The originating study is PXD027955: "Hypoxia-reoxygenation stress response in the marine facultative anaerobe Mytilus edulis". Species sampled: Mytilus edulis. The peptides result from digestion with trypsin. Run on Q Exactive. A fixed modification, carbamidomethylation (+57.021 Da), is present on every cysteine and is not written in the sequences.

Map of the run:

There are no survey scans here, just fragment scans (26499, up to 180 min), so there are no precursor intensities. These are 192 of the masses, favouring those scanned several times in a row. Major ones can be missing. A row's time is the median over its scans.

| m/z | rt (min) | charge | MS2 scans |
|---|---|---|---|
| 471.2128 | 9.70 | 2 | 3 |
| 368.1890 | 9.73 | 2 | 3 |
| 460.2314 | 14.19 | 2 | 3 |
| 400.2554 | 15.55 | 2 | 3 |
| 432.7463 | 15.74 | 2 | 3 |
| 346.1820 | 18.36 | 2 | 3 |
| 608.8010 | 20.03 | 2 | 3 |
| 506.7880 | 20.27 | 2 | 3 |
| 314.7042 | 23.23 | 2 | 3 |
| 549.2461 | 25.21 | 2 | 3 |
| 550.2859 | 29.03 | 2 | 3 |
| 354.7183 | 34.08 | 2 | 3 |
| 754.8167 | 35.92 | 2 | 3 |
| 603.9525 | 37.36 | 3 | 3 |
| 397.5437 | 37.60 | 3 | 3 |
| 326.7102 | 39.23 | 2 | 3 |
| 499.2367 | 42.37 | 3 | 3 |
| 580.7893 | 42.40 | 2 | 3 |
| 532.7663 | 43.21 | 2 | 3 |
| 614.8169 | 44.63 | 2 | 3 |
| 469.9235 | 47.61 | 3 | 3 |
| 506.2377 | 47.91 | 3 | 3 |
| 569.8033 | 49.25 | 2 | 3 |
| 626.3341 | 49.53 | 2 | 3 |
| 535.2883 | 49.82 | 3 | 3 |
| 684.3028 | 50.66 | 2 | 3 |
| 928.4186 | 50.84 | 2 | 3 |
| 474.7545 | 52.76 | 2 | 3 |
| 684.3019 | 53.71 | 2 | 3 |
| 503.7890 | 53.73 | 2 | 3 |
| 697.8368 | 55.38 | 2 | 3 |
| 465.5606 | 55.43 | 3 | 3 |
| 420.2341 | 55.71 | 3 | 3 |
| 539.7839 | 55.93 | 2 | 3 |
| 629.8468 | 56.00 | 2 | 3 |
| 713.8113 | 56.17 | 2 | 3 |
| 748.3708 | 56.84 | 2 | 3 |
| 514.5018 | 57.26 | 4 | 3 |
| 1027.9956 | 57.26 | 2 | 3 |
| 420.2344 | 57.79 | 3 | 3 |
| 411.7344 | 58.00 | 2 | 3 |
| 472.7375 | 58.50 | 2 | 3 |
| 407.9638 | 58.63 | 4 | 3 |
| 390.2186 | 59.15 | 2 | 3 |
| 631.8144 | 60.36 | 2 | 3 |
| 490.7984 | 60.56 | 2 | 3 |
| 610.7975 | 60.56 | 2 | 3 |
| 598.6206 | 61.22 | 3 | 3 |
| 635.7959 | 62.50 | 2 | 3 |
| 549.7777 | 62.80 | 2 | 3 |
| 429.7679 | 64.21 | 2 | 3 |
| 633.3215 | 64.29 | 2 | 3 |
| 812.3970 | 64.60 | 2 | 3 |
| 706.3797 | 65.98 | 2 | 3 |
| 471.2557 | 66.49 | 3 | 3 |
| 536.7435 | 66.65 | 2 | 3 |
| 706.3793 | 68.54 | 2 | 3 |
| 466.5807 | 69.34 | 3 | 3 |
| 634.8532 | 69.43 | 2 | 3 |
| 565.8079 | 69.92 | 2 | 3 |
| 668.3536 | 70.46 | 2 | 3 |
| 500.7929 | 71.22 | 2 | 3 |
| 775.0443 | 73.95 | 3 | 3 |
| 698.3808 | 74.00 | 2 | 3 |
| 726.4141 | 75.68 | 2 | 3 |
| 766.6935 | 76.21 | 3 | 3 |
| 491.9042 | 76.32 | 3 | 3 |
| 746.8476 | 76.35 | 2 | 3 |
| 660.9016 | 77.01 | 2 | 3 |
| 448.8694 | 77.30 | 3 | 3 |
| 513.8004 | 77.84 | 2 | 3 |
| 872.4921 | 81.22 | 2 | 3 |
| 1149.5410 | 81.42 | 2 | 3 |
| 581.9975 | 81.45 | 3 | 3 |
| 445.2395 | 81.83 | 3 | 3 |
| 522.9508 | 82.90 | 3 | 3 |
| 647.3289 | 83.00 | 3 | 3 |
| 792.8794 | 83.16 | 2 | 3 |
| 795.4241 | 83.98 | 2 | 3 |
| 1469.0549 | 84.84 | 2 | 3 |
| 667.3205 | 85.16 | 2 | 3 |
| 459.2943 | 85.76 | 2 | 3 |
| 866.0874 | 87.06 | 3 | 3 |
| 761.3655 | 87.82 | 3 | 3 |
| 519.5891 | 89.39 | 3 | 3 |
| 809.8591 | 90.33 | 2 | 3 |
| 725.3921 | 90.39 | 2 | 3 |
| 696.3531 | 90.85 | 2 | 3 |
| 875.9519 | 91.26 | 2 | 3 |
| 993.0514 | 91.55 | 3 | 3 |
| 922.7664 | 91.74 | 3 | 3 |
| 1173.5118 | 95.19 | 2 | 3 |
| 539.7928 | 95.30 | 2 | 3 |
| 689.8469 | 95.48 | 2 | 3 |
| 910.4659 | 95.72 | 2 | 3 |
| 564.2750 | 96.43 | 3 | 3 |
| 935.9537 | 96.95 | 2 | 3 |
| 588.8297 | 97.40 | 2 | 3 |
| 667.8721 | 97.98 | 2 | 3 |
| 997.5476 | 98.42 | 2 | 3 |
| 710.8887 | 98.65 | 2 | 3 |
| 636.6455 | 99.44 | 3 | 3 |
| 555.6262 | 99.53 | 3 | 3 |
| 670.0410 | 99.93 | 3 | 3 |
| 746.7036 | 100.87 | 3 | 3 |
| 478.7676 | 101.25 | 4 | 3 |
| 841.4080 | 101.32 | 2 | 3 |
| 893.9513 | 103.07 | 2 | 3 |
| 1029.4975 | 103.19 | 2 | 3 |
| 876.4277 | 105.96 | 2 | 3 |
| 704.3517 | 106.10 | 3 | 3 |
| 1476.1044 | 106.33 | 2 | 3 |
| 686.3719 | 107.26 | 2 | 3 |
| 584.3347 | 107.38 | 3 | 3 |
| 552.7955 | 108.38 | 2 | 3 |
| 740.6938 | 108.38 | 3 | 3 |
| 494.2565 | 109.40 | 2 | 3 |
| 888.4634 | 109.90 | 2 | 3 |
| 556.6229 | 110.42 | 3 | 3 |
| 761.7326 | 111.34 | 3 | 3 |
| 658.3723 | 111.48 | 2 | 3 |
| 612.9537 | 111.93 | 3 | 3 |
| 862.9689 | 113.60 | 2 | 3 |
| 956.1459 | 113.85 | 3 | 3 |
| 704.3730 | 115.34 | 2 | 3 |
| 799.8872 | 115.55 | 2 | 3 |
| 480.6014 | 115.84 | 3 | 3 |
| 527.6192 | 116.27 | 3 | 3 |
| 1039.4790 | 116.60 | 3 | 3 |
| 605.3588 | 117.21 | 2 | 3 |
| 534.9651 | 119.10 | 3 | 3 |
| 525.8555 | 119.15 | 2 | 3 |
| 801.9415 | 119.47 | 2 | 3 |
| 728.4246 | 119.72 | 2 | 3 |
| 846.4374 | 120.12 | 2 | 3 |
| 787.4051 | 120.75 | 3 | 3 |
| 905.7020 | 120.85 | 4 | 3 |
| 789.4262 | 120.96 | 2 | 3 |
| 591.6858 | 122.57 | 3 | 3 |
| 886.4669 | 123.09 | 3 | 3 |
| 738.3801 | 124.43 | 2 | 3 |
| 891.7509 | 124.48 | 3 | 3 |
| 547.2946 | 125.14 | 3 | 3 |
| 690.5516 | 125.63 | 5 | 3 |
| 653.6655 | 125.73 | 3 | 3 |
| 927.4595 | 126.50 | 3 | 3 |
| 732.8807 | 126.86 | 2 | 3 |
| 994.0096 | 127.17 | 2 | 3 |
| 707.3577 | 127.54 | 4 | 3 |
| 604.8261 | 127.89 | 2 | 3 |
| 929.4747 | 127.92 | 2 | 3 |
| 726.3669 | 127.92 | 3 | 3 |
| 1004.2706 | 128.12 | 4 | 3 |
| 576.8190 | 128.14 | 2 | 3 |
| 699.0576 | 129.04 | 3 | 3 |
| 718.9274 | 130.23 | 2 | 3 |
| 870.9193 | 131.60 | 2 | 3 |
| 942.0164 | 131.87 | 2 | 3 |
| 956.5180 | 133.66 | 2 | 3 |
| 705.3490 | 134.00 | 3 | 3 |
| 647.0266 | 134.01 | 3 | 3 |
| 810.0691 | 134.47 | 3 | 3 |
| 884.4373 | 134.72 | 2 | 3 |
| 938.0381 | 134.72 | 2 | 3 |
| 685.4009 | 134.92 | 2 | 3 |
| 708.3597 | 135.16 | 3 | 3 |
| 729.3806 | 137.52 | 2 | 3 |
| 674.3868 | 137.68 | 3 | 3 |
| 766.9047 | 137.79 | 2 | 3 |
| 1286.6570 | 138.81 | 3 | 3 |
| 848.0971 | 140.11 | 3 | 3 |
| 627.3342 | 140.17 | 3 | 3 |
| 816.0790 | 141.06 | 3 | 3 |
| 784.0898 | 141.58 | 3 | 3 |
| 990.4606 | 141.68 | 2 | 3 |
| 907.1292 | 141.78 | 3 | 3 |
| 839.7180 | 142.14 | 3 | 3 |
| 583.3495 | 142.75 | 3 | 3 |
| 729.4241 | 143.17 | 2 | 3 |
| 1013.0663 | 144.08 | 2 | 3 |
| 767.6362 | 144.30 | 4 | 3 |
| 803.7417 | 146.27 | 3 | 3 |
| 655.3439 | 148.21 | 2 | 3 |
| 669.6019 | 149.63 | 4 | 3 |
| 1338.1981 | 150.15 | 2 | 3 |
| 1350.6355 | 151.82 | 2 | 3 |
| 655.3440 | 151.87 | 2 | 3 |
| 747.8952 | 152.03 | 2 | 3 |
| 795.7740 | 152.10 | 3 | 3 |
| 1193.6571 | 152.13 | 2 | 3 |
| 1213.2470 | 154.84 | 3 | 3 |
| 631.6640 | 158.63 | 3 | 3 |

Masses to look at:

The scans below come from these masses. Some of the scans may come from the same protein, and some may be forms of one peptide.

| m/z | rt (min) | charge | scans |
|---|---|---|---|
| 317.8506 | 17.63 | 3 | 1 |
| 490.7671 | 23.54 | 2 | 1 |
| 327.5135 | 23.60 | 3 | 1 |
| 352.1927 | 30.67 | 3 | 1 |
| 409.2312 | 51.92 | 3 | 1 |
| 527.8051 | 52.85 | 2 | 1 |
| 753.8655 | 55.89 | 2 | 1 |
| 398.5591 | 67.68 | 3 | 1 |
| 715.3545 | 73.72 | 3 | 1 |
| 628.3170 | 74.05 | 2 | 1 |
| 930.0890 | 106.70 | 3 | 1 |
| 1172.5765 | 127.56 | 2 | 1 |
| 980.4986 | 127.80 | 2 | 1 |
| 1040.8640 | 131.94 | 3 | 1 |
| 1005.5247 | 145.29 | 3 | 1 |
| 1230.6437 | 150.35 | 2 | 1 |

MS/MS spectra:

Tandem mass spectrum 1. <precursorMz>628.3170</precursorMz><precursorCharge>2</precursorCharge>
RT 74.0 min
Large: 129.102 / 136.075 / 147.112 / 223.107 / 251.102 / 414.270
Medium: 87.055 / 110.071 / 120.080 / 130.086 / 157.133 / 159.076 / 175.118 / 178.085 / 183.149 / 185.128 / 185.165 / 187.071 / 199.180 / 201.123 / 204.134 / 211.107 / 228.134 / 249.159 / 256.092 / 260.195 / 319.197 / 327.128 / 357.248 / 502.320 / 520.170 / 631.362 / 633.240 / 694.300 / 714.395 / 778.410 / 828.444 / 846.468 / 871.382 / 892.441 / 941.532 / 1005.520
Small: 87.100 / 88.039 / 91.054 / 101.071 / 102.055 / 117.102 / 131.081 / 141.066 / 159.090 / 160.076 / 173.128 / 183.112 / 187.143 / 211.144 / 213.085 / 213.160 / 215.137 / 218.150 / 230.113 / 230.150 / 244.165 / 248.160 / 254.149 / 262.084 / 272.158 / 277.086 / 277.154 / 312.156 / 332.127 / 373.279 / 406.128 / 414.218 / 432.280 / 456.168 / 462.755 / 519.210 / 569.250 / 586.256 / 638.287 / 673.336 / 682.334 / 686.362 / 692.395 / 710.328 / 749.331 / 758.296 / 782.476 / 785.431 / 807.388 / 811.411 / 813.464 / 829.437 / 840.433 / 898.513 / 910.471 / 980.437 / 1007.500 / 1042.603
Top hit: SYLNM(ox)EEILK
Probability correct: 99%
From: propionyl-CoA carboxylase (MEDL_16822, A0A8S3R5Q7)
Assigned peaks:
m/z 87.055: immonium N
m/z 102.055: immonium E
m/z 129.102: y1-H2O+
m/z 130.086: y1-NH3+
m/z 136.075: immonium Y
m/z 147.112: y1+
m/z 223.107: a2+
m/z 251.102: b2+
m/z 260.195: y2+
m/z 373.279: y3+
m/z 406.128: internal-M(ox)EE
m/z 502.320: y4+
m/z 519.210: internal-M(ox)EEI
m/z 520.170: internal-NM(ox)EE
m/z 631.362: y5+
m/z 828.444: y7-CH4SO+
m/z 892.441: y7+
m/z 941.532: y8-CH4SO+
m/z 1005.520: y8+

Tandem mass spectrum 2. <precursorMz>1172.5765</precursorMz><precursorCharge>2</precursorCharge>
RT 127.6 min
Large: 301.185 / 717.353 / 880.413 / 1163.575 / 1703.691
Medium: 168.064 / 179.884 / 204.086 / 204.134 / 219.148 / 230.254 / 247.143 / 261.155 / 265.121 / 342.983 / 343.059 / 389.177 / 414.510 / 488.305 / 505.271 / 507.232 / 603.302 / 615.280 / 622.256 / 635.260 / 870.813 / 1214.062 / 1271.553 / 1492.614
Top hit: FVAGDISTNYLPSVYPDGFPGK
Probability correct: 90%
From: propionyl-CoA carboxylase (MEDL_16822, A0A8S3R5Q7)
Assigned peaks:
m/z 204.134: y2+
m/z 219.148: a2+
m/z 247.143: b2+
m/z 301.185: y3+
m/z 505.271: y5+
m/z 603.302: b6+
m/z 717.353: y7+
m/z 880.413: y8+
m/z 1163.575: y11+

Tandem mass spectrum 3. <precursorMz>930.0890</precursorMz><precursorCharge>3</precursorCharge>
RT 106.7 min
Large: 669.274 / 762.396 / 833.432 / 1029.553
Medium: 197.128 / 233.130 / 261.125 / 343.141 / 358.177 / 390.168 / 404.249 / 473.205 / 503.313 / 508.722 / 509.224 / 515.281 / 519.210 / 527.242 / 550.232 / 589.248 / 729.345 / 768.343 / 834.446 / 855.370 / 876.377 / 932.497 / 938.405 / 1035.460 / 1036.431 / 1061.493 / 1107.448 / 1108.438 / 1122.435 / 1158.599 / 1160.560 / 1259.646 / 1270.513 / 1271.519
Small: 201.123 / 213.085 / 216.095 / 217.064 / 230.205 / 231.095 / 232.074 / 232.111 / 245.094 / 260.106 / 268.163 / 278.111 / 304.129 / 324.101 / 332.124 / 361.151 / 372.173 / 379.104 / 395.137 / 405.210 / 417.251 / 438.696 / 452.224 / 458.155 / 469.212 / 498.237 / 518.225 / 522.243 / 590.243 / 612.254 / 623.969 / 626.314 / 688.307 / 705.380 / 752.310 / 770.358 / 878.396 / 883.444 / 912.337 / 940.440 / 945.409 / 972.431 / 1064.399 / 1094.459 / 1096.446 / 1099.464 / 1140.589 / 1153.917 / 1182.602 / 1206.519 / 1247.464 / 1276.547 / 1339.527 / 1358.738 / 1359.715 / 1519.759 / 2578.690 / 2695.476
Top hit: M(ox)LEEPLM(ox)CAYCVTEPVAGSDVSGIK
Probability correct: 99%
From: Medium-chain specific acyl-CoA dehydrogenase, mitochondrial (MEDL_58753, A0A8S3UN61)
Assigned peaks:
m/z 197.128: b2-CH4SO+
m/z 201.123: internal-VT
m/z 213.085: internal-TE-H2O
m/z 231.095: internal-TE
m/z 232.074: internal-CA
m/z 232.111: internal-CV-CO
m/z 233.130: a2+
m/z 260.106: internal-CV
m/z 261.125: b2+
m/z 268.163: internal-PVA
m/z 324.101: internal-YC
m/z 343.141: internal-CVT-H2O
m/z 358.177: internal-PLM(ox)
m/z 361.151: internal-CVT
m/z 372.173: internal-LEE
m/z 390.168: b3+
m/z 395.137: internal-CAY
m/z 404.249: y4+
m/z 503.313: y5+
m/z 515.281: y11++
m/z 519.210: b4+
m/z 527.242: internal-PVAGSD
m/z 589.248: internal-PLM(ox)CA
m/z 705.380: y7+
m/z 729.345: b6+
m/z 752.310: internal-PLM(ox)CAY
m/z 762.396: y8+
m/z 833.432: y9+
m/z 876.377: b7+
m/z 932.497: y10+
m/z 1029.553: y11+
m/z 1107.448: b9+
m/z 1140.589: y12-H2O+
m/z 1158.599: y12+
m/z 1206.519: b10-CH4SO+
m/z 1259.646: y13+
m/z 1270.513: b10+
m/z 1271.519: b10+ M+1

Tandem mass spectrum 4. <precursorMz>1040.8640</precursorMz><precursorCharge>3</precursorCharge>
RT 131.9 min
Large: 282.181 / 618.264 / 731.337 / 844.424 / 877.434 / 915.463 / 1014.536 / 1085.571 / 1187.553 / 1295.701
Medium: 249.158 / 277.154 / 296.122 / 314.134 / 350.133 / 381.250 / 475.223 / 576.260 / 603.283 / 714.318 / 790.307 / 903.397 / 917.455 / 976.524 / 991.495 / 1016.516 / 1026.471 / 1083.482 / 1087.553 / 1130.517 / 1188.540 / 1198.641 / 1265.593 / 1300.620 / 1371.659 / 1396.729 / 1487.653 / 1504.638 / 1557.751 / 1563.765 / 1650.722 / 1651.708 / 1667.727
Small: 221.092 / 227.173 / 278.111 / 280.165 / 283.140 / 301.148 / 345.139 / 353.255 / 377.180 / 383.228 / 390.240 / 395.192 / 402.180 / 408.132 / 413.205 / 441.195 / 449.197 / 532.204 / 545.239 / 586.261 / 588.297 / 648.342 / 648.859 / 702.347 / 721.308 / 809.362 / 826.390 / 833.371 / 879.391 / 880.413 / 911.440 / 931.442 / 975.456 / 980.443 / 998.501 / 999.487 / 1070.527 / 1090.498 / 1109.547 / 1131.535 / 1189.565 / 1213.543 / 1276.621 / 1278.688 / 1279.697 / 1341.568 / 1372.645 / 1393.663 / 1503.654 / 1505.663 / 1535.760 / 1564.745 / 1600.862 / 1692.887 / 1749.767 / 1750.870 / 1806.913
Top hit: YLLSNGASQGLATQDGFTPLAVALQQGNER with an M+1 precursor
Probability correct: 90%
From: ANK (MEDL_67026, A0A8S3VL63)
Assigned peaks:
m/z 227.173: internal-LL
m/z 249.158: a2+
m/z 277.154: b2+
m/z 282.181: internal-PLA
m/z 283.140: internal-ATQ-H2O
m/z 301.148: internal-ATQ
m/z 345.139: internal-TQD
m/z 381.250: internal-PLAV
m/z 383.228: internal-TPLA
m/z 390.240: b3+
m/z 475.223: y4+
m/z 586.261: y5-NH3+
m/z 603.283: y5+
m/z 648.342: b6+
m/z 702.347: b7-NH3+
m/z 714.318: y6-NH3+
m/z 731.337: y6+
m/z 844.424: y7+
m/z 915.463: y8+
m/z 991.495: b10+
m/z 999.487: y19-H2O++
m/z 1014.536: y9+
m/z 1085.571: y10+
m/z 1087.553: b11-NH3+
m/z 1198.641: y11+
m/z 1278.688: y12-NH3+
m/z 1279.697: y12-NH3+ M+1
m/z 1295.701: y12+
m/z 1396.729: y13+
m/z 1600.862: y15+

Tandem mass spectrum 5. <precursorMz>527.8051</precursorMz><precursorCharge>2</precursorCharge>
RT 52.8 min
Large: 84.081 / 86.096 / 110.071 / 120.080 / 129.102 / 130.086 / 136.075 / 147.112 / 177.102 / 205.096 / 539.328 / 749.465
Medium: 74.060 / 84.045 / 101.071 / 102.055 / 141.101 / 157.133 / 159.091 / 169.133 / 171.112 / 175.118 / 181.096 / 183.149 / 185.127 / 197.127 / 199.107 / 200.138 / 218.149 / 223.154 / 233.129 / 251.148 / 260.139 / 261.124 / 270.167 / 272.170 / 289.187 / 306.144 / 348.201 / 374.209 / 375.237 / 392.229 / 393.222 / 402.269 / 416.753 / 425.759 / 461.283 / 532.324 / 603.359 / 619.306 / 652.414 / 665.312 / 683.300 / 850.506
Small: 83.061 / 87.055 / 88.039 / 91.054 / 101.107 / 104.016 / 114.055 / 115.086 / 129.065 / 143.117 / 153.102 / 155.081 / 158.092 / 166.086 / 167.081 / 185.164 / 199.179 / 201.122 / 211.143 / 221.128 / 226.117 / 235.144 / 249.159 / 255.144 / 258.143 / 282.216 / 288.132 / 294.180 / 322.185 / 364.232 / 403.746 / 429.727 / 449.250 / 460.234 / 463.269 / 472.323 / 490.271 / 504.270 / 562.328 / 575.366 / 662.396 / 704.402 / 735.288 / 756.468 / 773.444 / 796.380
Top hit: GFTPLHIAAK
Probability correct: 99%
From: ANK (MEDL_67026, A0A8S3VL63)
Assigned peaks:
m/z 74.060: immonium T
m/z 84.081: immonium K-NH3
m/z 86.096: immonium L/I
m/z 101.107: immonium K
m/z 110.071: immonium H
m/z 120.080: immonium F
m/z 129.102: y1-H2O+
m/z 130.086: y1-NH3+
m/z 147.112: y1+
m/z 157.133: internal-IA-CO
m/z 171.112: internal-TP-CO
m/z 177.102: a2+
m/z 181.096: internal-TP-H2O
m/z 183.149: internal-PL-CO
m/z 185.127: internal-IA
m/z 199.107: internal-TP
m/z 200.138: y2-H2O+
m/z 201.122: y2-NH3+
m/z 205.096: b2+
m/z 211.143: internal-PL
m/z 218.149: y2+
m/z 223.154: internal-LH-CO
m/z 251.148: internal-LH
m/z 270.167: y5++
m/z 288.132: b3-H2O+
m/z 289.187: y3+
m/z 306.144: b3+
m/z 322.185: internal-HIA
m/z 348.201: internal-PLH
m/z 364.232: internal-LHI
m/z 375.237: y7++
m/z 393.222: internal-HIAA
m/z 402.269: y4+
m/z 416.753: y8-H2O++
m/z 425.759: y8++
m/z 449.250: internal-TPLH
m/z 461.283: internal-PLHI
m/z 532.324: internal-PLHIA
m/z 539.328: y5+
m/z 603.359: internal-PLHIAA
m/z 652.414: y6+
m/z 749.465: y7+
m/z 850.506: y8+

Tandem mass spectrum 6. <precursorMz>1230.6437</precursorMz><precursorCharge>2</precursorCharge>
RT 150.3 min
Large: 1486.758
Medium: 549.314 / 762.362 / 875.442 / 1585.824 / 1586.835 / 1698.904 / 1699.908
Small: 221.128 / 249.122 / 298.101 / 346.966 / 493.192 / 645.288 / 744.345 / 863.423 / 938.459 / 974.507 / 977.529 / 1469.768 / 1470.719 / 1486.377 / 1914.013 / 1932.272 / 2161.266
Top hit: GITFEDVLVPAENVLGQEGLGFR
Probability correct: 60%
From: Medium-chain specific acyl-CoA dehydrogenase, mitochondrial (MEDL_58753, A0A8S3UN61), if the peptide is right
Assigned peaks:
m/z 221.128: internal-TF-CO
m/z 249.122: internal-TF
m/z 493.192: internal-TFED
m/z 549.314: y5+
m/z 645.288: b6-H2O+
m/z 744.345: b7-H2O+
m/z 762.362: b7+
m/z 863.423: y8+
m/z 875.442: b8+
m/z 974.507: b9+
m/z 1486.758: y14+
m/z 1585.824: y15+
m/z 1586.835: y15+ M+1
m/z 1698.904: y16+
m/z 1699.908: y16+ M+1

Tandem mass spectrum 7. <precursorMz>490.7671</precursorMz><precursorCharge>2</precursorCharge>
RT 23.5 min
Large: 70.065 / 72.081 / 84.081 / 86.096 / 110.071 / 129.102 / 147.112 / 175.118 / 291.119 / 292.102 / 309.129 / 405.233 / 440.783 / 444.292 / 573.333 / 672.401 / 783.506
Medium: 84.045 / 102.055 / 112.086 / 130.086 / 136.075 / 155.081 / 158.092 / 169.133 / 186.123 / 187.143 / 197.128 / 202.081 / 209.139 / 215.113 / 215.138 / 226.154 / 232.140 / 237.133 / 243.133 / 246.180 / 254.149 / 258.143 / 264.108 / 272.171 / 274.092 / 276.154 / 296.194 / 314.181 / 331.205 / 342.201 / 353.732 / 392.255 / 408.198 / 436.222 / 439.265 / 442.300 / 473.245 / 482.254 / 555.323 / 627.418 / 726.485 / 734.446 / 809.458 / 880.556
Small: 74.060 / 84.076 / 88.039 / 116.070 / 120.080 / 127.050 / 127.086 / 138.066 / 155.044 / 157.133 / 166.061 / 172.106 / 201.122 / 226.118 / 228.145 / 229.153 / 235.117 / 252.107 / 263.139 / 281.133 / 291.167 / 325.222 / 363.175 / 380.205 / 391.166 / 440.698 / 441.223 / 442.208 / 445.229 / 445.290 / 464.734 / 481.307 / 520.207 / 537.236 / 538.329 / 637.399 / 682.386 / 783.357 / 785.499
Top hit: GNHVELVGR
Probability correct: 99%
From: Large ribosomal subunit protein mL49 (MEDL_61967, A0A8S3UYR2)
Assigned peaks:
m/z 72.081: immonium V
m/z 84.045: immonium E-H2O
m/z 86.096: immonium L/I
m/z 102.055: immonium E
m/z 110.071: immonium H
m/z 112.086: immonium R-NH3
m/z 155.044: b2-NH3+
m/z 158.092: y1-NH3+
m/z 175.118: y1+
m/z 209.139: internal-HV-CO
m/z 215.113: y2-NH3+
m/z 215.138: internal-EL-CO
m/z 232.140: y2+
m/z 237.133: internal-HV
m/z 243.133: internal-EL
m/z 252.107: internal-NH
m/z 281.133: a3+
m/z 291.119: b3-H2O+
m/z 292.102: b3-NH3+
m/z 309.129: b3+
m/z 314.181: y3-NH3+
m/z 331.205: y3+
m/z 342.201: internal-VEL
m/z 380.205: a4+
m/z 391.166: b4-NH3+
m/z 405.233: y7++
m/z 408.198: b4+
m/z 444.292: y4+
m/z 482.254: p-NH3++
m/z 537.236: b5+
m/z 555.323: y5-H2O+
m/z 573.333: y5+
m/z 672.401: y6+
m/z 809.458: y7+

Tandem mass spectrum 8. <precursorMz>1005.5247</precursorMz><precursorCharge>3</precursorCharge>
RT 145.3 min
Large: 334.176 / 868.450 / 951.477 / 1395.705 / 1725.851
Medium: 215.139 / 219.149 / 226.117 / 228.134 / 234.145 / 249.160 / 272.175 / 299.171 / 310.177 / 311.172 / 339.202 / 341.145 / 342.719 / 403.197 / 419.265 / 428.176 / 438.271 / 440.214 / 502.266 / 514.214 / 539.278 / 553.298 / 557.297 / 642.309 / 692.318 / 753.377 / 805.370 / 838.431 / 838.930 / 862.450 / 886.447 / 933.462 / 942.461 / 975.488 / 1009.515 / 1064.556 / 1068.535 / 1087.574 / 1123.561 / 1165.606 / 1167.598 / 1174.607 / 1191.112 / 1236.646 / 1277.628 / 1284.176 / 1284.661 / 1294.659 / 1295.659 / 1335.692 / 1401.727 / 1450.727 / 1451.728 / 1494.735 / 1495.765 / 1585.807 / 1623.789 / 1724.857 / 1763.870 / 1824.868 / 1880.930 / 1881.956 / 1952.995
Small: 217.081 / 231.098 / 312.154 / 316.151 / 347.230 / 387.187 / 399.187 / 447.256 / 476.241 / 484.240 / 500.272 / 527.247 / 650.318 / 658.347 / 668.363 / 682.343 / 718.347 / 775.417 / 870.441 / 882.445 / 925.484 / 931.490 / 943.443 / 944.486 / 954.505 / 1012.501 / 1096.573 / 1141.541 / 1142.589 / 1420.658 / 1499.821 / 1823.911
Top hit: LGYISVVDTLAGVTEVTETIPTAEDKYK with an M+2 precursor
Probability correct: 99%
From: ANK (MEDL_67026, A0A8S3VL63)
Assigned peaks:
m/z 228.134: internal-AGV
m/z 310.177: y2+
m/z 316.151: internal-VDT
m/z 334.176: b3+
m/z 387.187: internal-GVTE
m/z 399.187: internal-PTAE
m/z 419.265: a4+
m/z 438.271: y3+
m/z 447.256: b4+
m/z 476.241: y8++
m/z 514.214: internal-PTAED
m/z 553.298: y4+
m/z 642.309: internal-PTAEDK
m/z 682.343: y5+
m/z 753.377: y6+
m/z 933.462: y8-H2O+
m/z 951.477: y8+
m/z 1064.556: y9+
m/z 1165.606: y10+
m/z 1277.628: y11-NH3+
m/z 1294.659: y11+
m/z 1295.659: y11+ M+1
m/z 1395.705: y12+
m/z 1623.789: y14+
m/z 1724.857: y15+
m/z 1725.851: y15+ M+1
m/z 1823.911: y16+
m/z 1880.930: y17+

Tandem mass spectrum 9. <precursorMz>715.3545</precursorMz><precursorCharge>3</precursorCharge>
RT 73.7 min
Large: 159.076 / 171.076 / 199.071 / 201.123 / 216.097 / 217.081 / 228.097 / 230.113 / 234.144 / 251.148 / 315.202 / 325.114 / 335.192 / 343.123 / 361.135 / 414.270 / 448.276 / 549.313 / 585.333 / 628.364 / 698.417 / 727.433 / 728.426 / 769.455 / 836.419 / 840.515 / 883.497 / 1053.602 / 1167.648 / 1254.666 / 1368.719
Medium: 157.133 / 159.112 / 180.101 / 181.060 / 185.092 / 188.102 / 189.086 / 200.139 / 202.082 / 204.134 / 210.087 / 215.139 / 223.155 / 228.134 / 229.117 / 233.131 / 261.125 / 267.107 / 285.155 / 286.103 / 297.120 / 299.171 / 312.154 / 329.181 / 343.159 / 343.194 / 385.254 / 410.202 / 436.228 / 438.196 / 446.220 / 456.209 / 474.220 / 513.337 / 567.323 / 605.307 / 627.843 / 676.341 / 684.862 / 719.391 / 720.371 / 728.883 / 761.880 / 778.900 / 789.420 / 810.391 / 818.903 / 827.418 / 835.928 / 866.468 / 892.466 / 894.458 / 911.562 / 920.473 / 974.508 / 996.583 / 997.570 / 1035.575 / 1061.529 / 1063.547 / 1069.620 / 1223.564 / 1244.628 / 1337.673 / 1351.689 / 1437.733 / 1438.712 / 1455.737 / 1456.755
Top hit: GSTDINTSNSNGLNALHLTSK
Probability correct: 99%
From: ANK (MEDL_67026, A0A8S3VL63)
Assigned peaks:
m/z 171.076: internal-ST-H2O
m/z 188.102: internal-NT-CO
m/z 189.086: internal-ST
m/z 199.071: internal-TD-H2O
m/z 200.139: internal-IN-CO
m/z 201.123: internal-DI-CO
m/z 202.082: internal-SN
m/z 215.139: internal-LT
m/z 216.097: internal-NT
m/z 217.081: internal-TD
m/z 223.155: internal-LH-CO
m/z 228.097: b3-H2O+
m/z 228.134: internal-IN
m/z 229.117: internal-DI
m/z 234.144: y2+
m/z 251.148: internal-LH
m/z 285.155: internal-NGL
m/z 299.171: internal-LNA
m/z 329.181: internal-INT
m/z 335.192: y3+
m/z 343.123: b4-H2O+
m/z 343.159: internal-DIN
m/z 361.135: b4+
m/z 436.228: internal-NALH
m/z 446.220: a5+
m/z 448.276: y4+
m/z 456.209: b5-H2O+
m/z 474.220: b5+
m/z 567.323: y5-H2O+
m/z 585.333: y5+
m/z 627.843: y12++
m/z 684.862: y13++
m/z 698.417: y6+
m/z 769.455: y7+
m/z 778.900: y15++
m/z 827.418: y16-NH3++
m/z 835.928: y16++
m/z 866.468: y8-NH3+
m/z 883.497: y8+
m/z 892.466: y17++
m/z 996.583: y9+
m/z 1053.602: y10+
m/z 1167.648: y11+
m/z 1254.666: y12+
m/z 1351.689: y13-NH3+
m/z 1368.719: y13+
m/z 1437.733: y14-H2O+
m/z 1438.712: y14-NH3+

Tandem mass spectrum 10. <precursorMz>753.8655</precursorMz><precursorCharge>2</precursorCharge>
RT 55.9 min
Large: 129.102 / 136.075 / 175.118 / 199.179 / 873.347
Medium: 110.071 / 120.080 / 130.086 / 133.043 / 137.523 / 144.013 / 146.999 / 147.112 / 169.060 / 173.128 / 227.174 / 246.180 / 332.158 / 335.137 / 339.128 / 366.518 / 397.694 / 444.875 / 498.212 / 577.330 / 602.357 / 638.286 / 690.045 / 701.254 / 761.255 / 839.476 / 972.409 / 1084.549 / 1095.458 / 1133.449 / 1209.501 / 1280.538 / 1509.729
Top hit: unidentified

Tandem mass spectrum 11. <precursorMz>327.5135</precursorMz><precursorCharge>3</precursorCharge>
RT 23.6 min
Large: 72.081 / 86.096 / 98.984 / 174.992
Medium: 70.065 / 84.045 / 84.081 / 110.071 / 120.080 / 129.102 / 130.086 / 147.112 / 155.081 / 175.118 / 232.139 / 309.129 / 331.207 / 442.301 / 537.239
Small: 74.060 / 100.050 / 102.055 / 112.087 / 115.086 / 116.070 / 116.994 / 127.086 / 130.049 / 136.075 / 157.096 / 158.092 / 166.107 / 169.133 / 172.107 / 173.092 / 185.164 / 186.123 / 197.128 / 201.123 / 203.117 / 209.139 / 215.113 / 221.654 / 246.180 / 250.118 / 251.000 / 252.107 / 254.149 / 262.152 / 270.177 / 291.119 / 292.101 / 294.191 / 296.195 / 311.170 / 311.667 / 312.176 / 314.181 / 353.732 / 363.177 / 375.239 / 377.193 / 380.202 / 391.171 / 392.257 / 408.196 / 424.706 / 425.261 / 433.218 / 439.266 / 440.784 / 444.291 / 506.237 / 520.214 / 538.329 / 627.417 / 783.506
Same neutral mass as scan 7, in a different charge state and at about the same time. The peaks in common include that scan's b3+, b4+, b5+, y1+, y2+, y3+ and y4+.
Top hit: GNHVELVGR
Probability correct: 99%
From: Large ribosomal subunit protein mL49 (MEDL_61967, A0A8S3UYR2)
Assigned peaks:
m/z 72.081: immonium V
m/z 84.045: immonium E-H2O
m/z 86.096: immonium L/I
m/z 102.055: immonium E
m/z 110.071: immonium H
m/z 112.087: immonium R-NH3
m/z 158.092: y1-NH3+
m/z 166.107: y3++
m/z 175.118: y1+
m/z 215.113: y2-NH3+
m/z 232.139: y2+
m/z 291.119: b3-H2O+
m/z 292.101: b3-NH3+
m/z 309.129: b3+
m/z 314.181: y3-NH3+
m/z 331.207: y3+
m/z 380.202: a4+
m/z 391.171: b4-NH3+
m/z 408.196: b4+
m/z 444.291: y4+
m/z 520.214: b5-NH3+
m/z 537.239: b5+

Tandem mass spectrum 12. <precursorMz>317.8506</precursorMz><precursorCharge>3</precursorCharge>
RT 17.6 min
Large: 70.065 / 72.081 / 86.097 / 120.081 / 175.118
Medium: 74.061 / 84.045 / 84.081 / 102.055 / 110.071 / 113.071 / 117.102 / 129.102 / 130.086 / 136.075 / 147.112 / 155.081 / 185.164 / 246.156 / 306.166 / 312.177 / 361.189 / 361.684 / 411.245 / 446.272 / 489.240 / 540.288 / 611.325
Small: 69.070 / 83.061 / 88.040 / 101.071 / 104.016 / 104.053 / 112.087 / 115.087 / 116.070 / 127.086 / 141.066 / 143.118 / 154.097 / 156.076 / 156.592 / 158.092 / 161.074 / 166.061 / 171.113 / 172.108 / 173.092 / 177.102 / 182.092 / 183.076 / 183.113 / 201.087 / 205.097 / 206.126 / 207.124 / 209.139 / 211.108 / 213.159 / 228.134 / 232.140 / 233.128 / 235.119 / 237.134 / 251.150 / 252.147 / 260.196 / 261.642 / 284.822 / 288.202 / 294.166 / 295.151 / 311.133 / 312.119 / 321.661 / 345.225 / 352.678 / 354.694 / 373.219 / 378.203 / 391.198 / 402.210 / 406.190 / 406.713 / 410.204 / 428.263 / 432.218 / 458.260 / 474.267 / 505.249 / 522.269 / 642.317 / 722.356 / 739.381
Top hit: LVQAEVHR
Probability correct: 99%
From: PRKAG (MEDL_5895, A0A8S3Q857)
Assigned peaks:
m/z 72.081: immonium V
m/z 84.045: immonium E-H2O
m/z 86.097: immonium L/I
m/z 101.071: immonium Q
m/z 102.055: immonium E
m/z 110.071: immonium H
m/z 112.087: immonium R-NH3
m/z 156.592: y2++
m/z 158.092: y1-NH3+
m/z 173.092: internal-AE-CO
m/z 175.118: y1+
m/z 183.076: internal-AE-H2O
m/z 185.164: a2+
m/z 201.087: internal-AE
m/z 206.126: y3++
m/z 209.139: internal-VH-CO
m/z 213.159: b2+
m/z 228.134: internal-VQ
m/z 237.134: internal-VH
m/z 261.642: y4-H2O++
m/z 294.166: y2-H2O+
m/z 295.151: y2-NH3+
m/z 306.166: y5++
m/z 312.177: y2+
m/z 361.189: y6-H2O++
m/z 361.684: y6-NH3++
m/z 411.245: y3+
m/z 540.288: y4+
m/z 611.325: y5+
m/z 722.356: y6-NH3+
m/z 739.381: y6+

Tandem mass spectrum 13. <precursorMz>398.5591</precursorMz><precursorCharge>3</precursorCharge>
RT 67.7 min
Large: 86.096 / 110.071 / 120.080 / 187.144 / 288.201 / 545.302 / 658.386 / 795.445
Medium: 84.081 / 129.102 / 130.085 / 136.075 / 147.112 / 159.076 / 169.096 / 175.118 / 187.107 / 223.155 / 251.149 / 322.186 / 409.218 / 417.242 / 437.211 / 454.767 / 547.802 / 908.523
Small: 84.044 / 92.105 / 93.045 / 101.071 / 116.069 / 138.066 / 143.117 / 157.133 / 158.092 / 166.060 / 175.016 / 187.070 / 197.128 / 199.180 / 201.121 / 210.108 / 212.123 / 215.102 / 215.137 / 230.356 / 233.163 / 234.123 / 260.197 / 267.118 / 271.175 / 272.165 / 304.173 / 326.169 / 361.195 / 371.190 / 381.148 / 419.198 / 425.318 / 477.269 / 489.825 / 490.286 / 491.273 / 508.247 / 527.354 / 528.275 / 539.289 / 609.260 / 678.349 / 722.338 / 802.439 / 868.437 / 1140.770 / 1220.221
Top hit: VDALHLQEIR
Probability correct: 99%
From: Uncharacterized protein (MEDL_63253, A0A8S3V2G7)
Assigned peaks:
m/z 84.044: immonium E-H2O
m/z 86.096: immonium L/I
m/z 101.071: immonium Q
m/z 110.071: immonium H
m/z 158.092: y1-NH3+
m/z 159.076: internal-DA-CO
m/z 175.118: y1+
m/z 187.070: internal-DA
m/z 187.107: a2+
m/z 215.102: b2+
m/z 223.155: internal-LH-CO
m/z 251.149: internal-LH
m/z 271.175: y2-NH3+
m/z 288.201: y2+
m/z 322.186: internal-ALH
m/z 371.190: internal-LQE
m/z 417.242: y3+
m/z 437.211: internal-DALH
m/z 454.767: y7++
m/z 490.286: y8++
m/z 508.247: internal-HLQE
m/z 528.275: y4-NH3+
m/z 539.289: y9-NH3++
m/z 545.302: y4+
m/z 547.802: y9++
m/z 658.386: y5+
m/z 795.445: y6+
m/z 908.523: y7+

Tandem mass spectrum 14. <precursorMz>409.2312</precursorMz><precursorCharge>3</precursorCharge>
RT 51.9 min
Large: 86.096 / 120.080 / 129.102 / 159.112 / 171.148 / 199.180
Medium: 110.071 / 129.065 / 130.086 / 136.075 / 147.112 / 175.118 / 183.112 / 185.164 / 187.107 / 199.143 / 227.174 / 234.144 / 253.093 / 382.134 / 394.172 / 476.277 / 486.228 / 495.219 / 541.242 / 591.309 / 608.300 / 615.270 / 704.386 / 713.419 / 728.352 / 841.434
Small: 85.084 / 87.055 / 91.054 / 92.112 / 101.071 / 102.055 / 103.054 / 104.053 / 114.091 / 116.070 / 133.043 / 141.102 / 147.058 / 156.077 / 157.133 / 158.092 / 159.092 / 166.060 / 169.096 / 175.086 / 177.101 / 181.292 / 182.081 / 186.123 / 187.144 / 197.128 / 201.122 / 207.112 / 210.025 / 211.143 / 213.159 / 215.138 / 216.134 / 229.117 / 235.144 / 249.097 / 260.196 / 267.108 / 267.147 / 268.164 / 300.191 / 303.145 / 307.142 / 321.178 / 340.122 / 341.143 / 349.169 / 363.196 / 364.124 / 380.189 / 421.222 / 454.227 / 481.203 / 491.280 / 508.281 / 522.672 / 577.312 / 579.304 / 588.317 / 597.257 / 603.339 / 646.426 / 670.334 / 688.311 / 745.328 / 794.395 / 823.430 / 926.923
Top hit: VVSVLLEHDSK
Probability correct: 99%
From: ANK (MEDL_67026, A0A8S3VL63)
Assigned peaks:
m/z 86.096: immonium L/I
m/z 102.055: immonium E
m/z 110.071: immonium H
m/z 129.102: y1-H2O+
m/z 130.086: y1-NH3+
m/z 147.112: y1+
m/z 171.148: a2+
m/z 175.086: y3++
m/z 199.143: b2+
m/z 216.134: y2-H2O+
m/z 234.144: y2+
m/z 268.164: b3-H2O+
m/z 300.191: internal-SVL
m/z 340.122: internal-HDS
m/z 349.169: y3+
m/z 364.124: internal-EHD-H2O
m/z 380.189: internal-LEH
m/z 382.134: internal-EHD
m/z 421.222: y7++
m/z 486.228: y4+
m/z 495.219: internal-LEHD
m/z 597.257: y5-H2O+
m/z 615.270: y5+
m/z 728.352: y6+
m/z 823.430: y7-H2O+
m/z 841.434: y7+

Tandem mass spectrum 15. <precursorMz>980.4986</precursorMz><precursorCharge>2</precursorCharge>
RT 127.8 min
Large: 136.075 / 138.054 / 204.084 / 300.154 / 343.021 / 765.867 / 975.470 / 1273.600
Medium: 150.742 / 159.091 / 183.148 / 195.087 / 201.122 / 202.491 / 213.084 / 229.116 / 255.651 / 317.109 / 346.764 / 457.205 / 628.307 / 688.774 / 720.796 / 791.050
Top hit: not identified

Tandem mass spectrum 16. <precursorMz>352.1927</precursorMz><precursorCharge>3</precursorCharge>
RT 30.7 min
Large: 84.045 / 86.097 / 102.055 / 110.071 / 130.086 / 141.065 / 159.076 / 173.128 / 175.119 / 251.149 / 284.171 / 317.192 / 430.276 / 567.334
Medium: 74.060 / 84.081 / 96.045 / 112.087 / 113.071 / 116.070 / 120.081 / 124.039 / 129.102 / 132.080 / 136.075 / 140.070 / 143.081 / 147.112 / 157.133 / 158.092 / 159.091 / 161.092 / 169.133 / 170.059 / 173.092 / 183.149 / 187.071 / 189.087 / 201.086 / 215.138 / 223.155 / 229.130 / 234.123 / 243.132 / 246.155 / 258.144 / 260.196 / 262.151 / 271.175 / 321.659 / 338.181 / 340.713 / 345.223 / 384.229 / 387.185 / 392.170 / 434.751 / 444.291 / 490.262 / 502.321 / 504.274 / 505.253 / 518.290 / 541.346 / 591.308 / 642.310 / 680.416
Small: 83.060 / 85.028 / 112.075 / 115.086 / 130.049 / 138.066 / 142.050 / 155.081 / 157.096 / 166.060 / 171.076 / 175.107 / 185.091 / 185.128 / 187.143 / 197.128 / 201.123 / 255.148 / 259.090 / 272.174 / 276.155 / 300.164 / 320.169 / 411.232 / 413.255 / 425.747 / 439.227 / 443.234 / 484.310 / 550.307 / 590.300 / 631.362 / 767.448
Top hit: GETSLHLAAR
Probability correct: 99%
From: ANK (MEDL_67026, A0A8S3VL63)
Assigned peaks:
m/z 74.060: immonium T
m/z 84.045: immonium E-H2O
m/z 86.097: immonium L/I
m/z 102.055: immonium E
m/z 110.071: immonium H
m/z 112.087: immonium R-NH3
m/z 115.086: internal-AA-CO
m/z 143.081: internal-AA
m/z 157.133: internal-LA-CO
m/z 158.092: y1-NH3+
m/z 159.076: a2+
m/z 161.092: internal-TS-CO
m/z 171.076: internal-TS-H2O
m/z 173.128: internal-SL-CO
m/z 175.119: y1+
m/z 185.128: internal-LA
m/z 187.071: b2+
m/z 189.087: internal-TS
m/z 201.123: internal-SL
m/z 223.155: internal-LH-CO
m/z 229.130: y2-NH3+
m/z 246.155: y2+
m/z 251.149: internal-LH
m/z 284.171: y5++
m/z 300.164: y3-NH3+
m/z 317.192: y3+
m/z 320.169: internal-SLH-H2O
m/z 338.181: internal-SLH
m/z 340.713: y6++
m/z 384.229: y7++
m/z 425.747: y8-H2O++
m/z 430.276: y4+
m/z 434.751: y8++
m/z 439.227: internal-TSLH
m/z 550.307: y5-NH3+
m/z 567.334: y5+
m/z 680.416: y6+
m/z 767.448: y7+

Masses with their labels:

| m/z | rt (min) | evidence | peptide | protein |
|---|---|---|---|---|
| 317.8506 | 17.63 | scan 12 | LVQAEVHR | PRKAG (A0A8S3Q857) |
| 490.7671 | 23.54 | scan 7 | GNHVELVGR | Large ribosomal subunit protein mL49 (A0A8S3UYR2) |
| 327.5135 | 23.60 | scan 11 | GNHVELVGR | Large ribosomal subunit protein mL49 (A0A8S3UYR2) |
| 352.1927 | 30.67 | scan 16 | GETSLHLAAR | ANK (A0A8S3VL63) |
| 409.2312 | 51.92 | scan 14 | VVSVLLEHDSK | ANK (A0A8S3VL63) |
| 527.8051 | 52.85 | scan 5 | GFTPLHIAAK | ANK (A0A8S3VL63) |
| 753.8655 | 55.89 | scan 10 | not assigned | - |
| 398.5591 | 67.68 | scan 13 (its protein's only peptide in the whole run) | VDALHLQEIR | Uncharacterized protein (A0A8S3V2G7) (rests on one peptide) |
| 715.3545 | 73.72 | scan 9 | GSTDINTSNSNGLNALHLTSK | ANK (A0A8S3VL63) |
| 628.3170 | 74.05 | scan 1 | SYLNM(ox)EEILK | propionyl-CoA carboxylase (A0A8S3R5Q7) |
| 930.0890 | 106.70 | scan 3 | M(ox)LEEPLM(ox)CAYCVTEPVAGSDVSGIK | Medium-chain specific acyl-CoA dehydrogenase, mitochondrial (A0A8S3UN61) |
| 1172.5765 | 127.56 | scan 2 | FVAGDISTNYLPSVYPDGFPGK | propionyl-CoA carboxylase (A0A8S3R5Q7) |
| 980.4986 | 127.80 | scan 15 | not assigned | - |
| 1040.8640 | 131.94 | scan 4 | YLLSNGASQGLATQDGFTPLAVALQQGNER with an M+1 precursor | ANK (A0A8S3VL63) |
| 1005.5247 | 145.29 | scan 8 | LGYISVVDTLAGVTEVTETIPTAEDKYK with an M+2 precursor | ANK (A0A8S3VL63) |
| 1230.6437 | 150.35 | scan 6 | GITFEDVLVPAENVLGQEGLGFR (uncertain) | Medium-chain specific acyl-CoA dehydrogenase, mitochondrial (A0A8S3UN61), if the peptide is right |

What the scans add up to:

- Scans 1 and 2: 2 peptides of propionyl-CoA carboxylase (MEDL_16822, A0A8S3R5Q7). These scans cover residues 73-82 and 427-448 of its 617 residues.
- Scans 4, 5, 8, 9, 14 and 16: 6 peptides of ANK (MEDL_67026, A0A8S3VL63). These scans cover residues 46-66, 141-181, 460-469, 559-568 and 800-827 of its 1274 residues.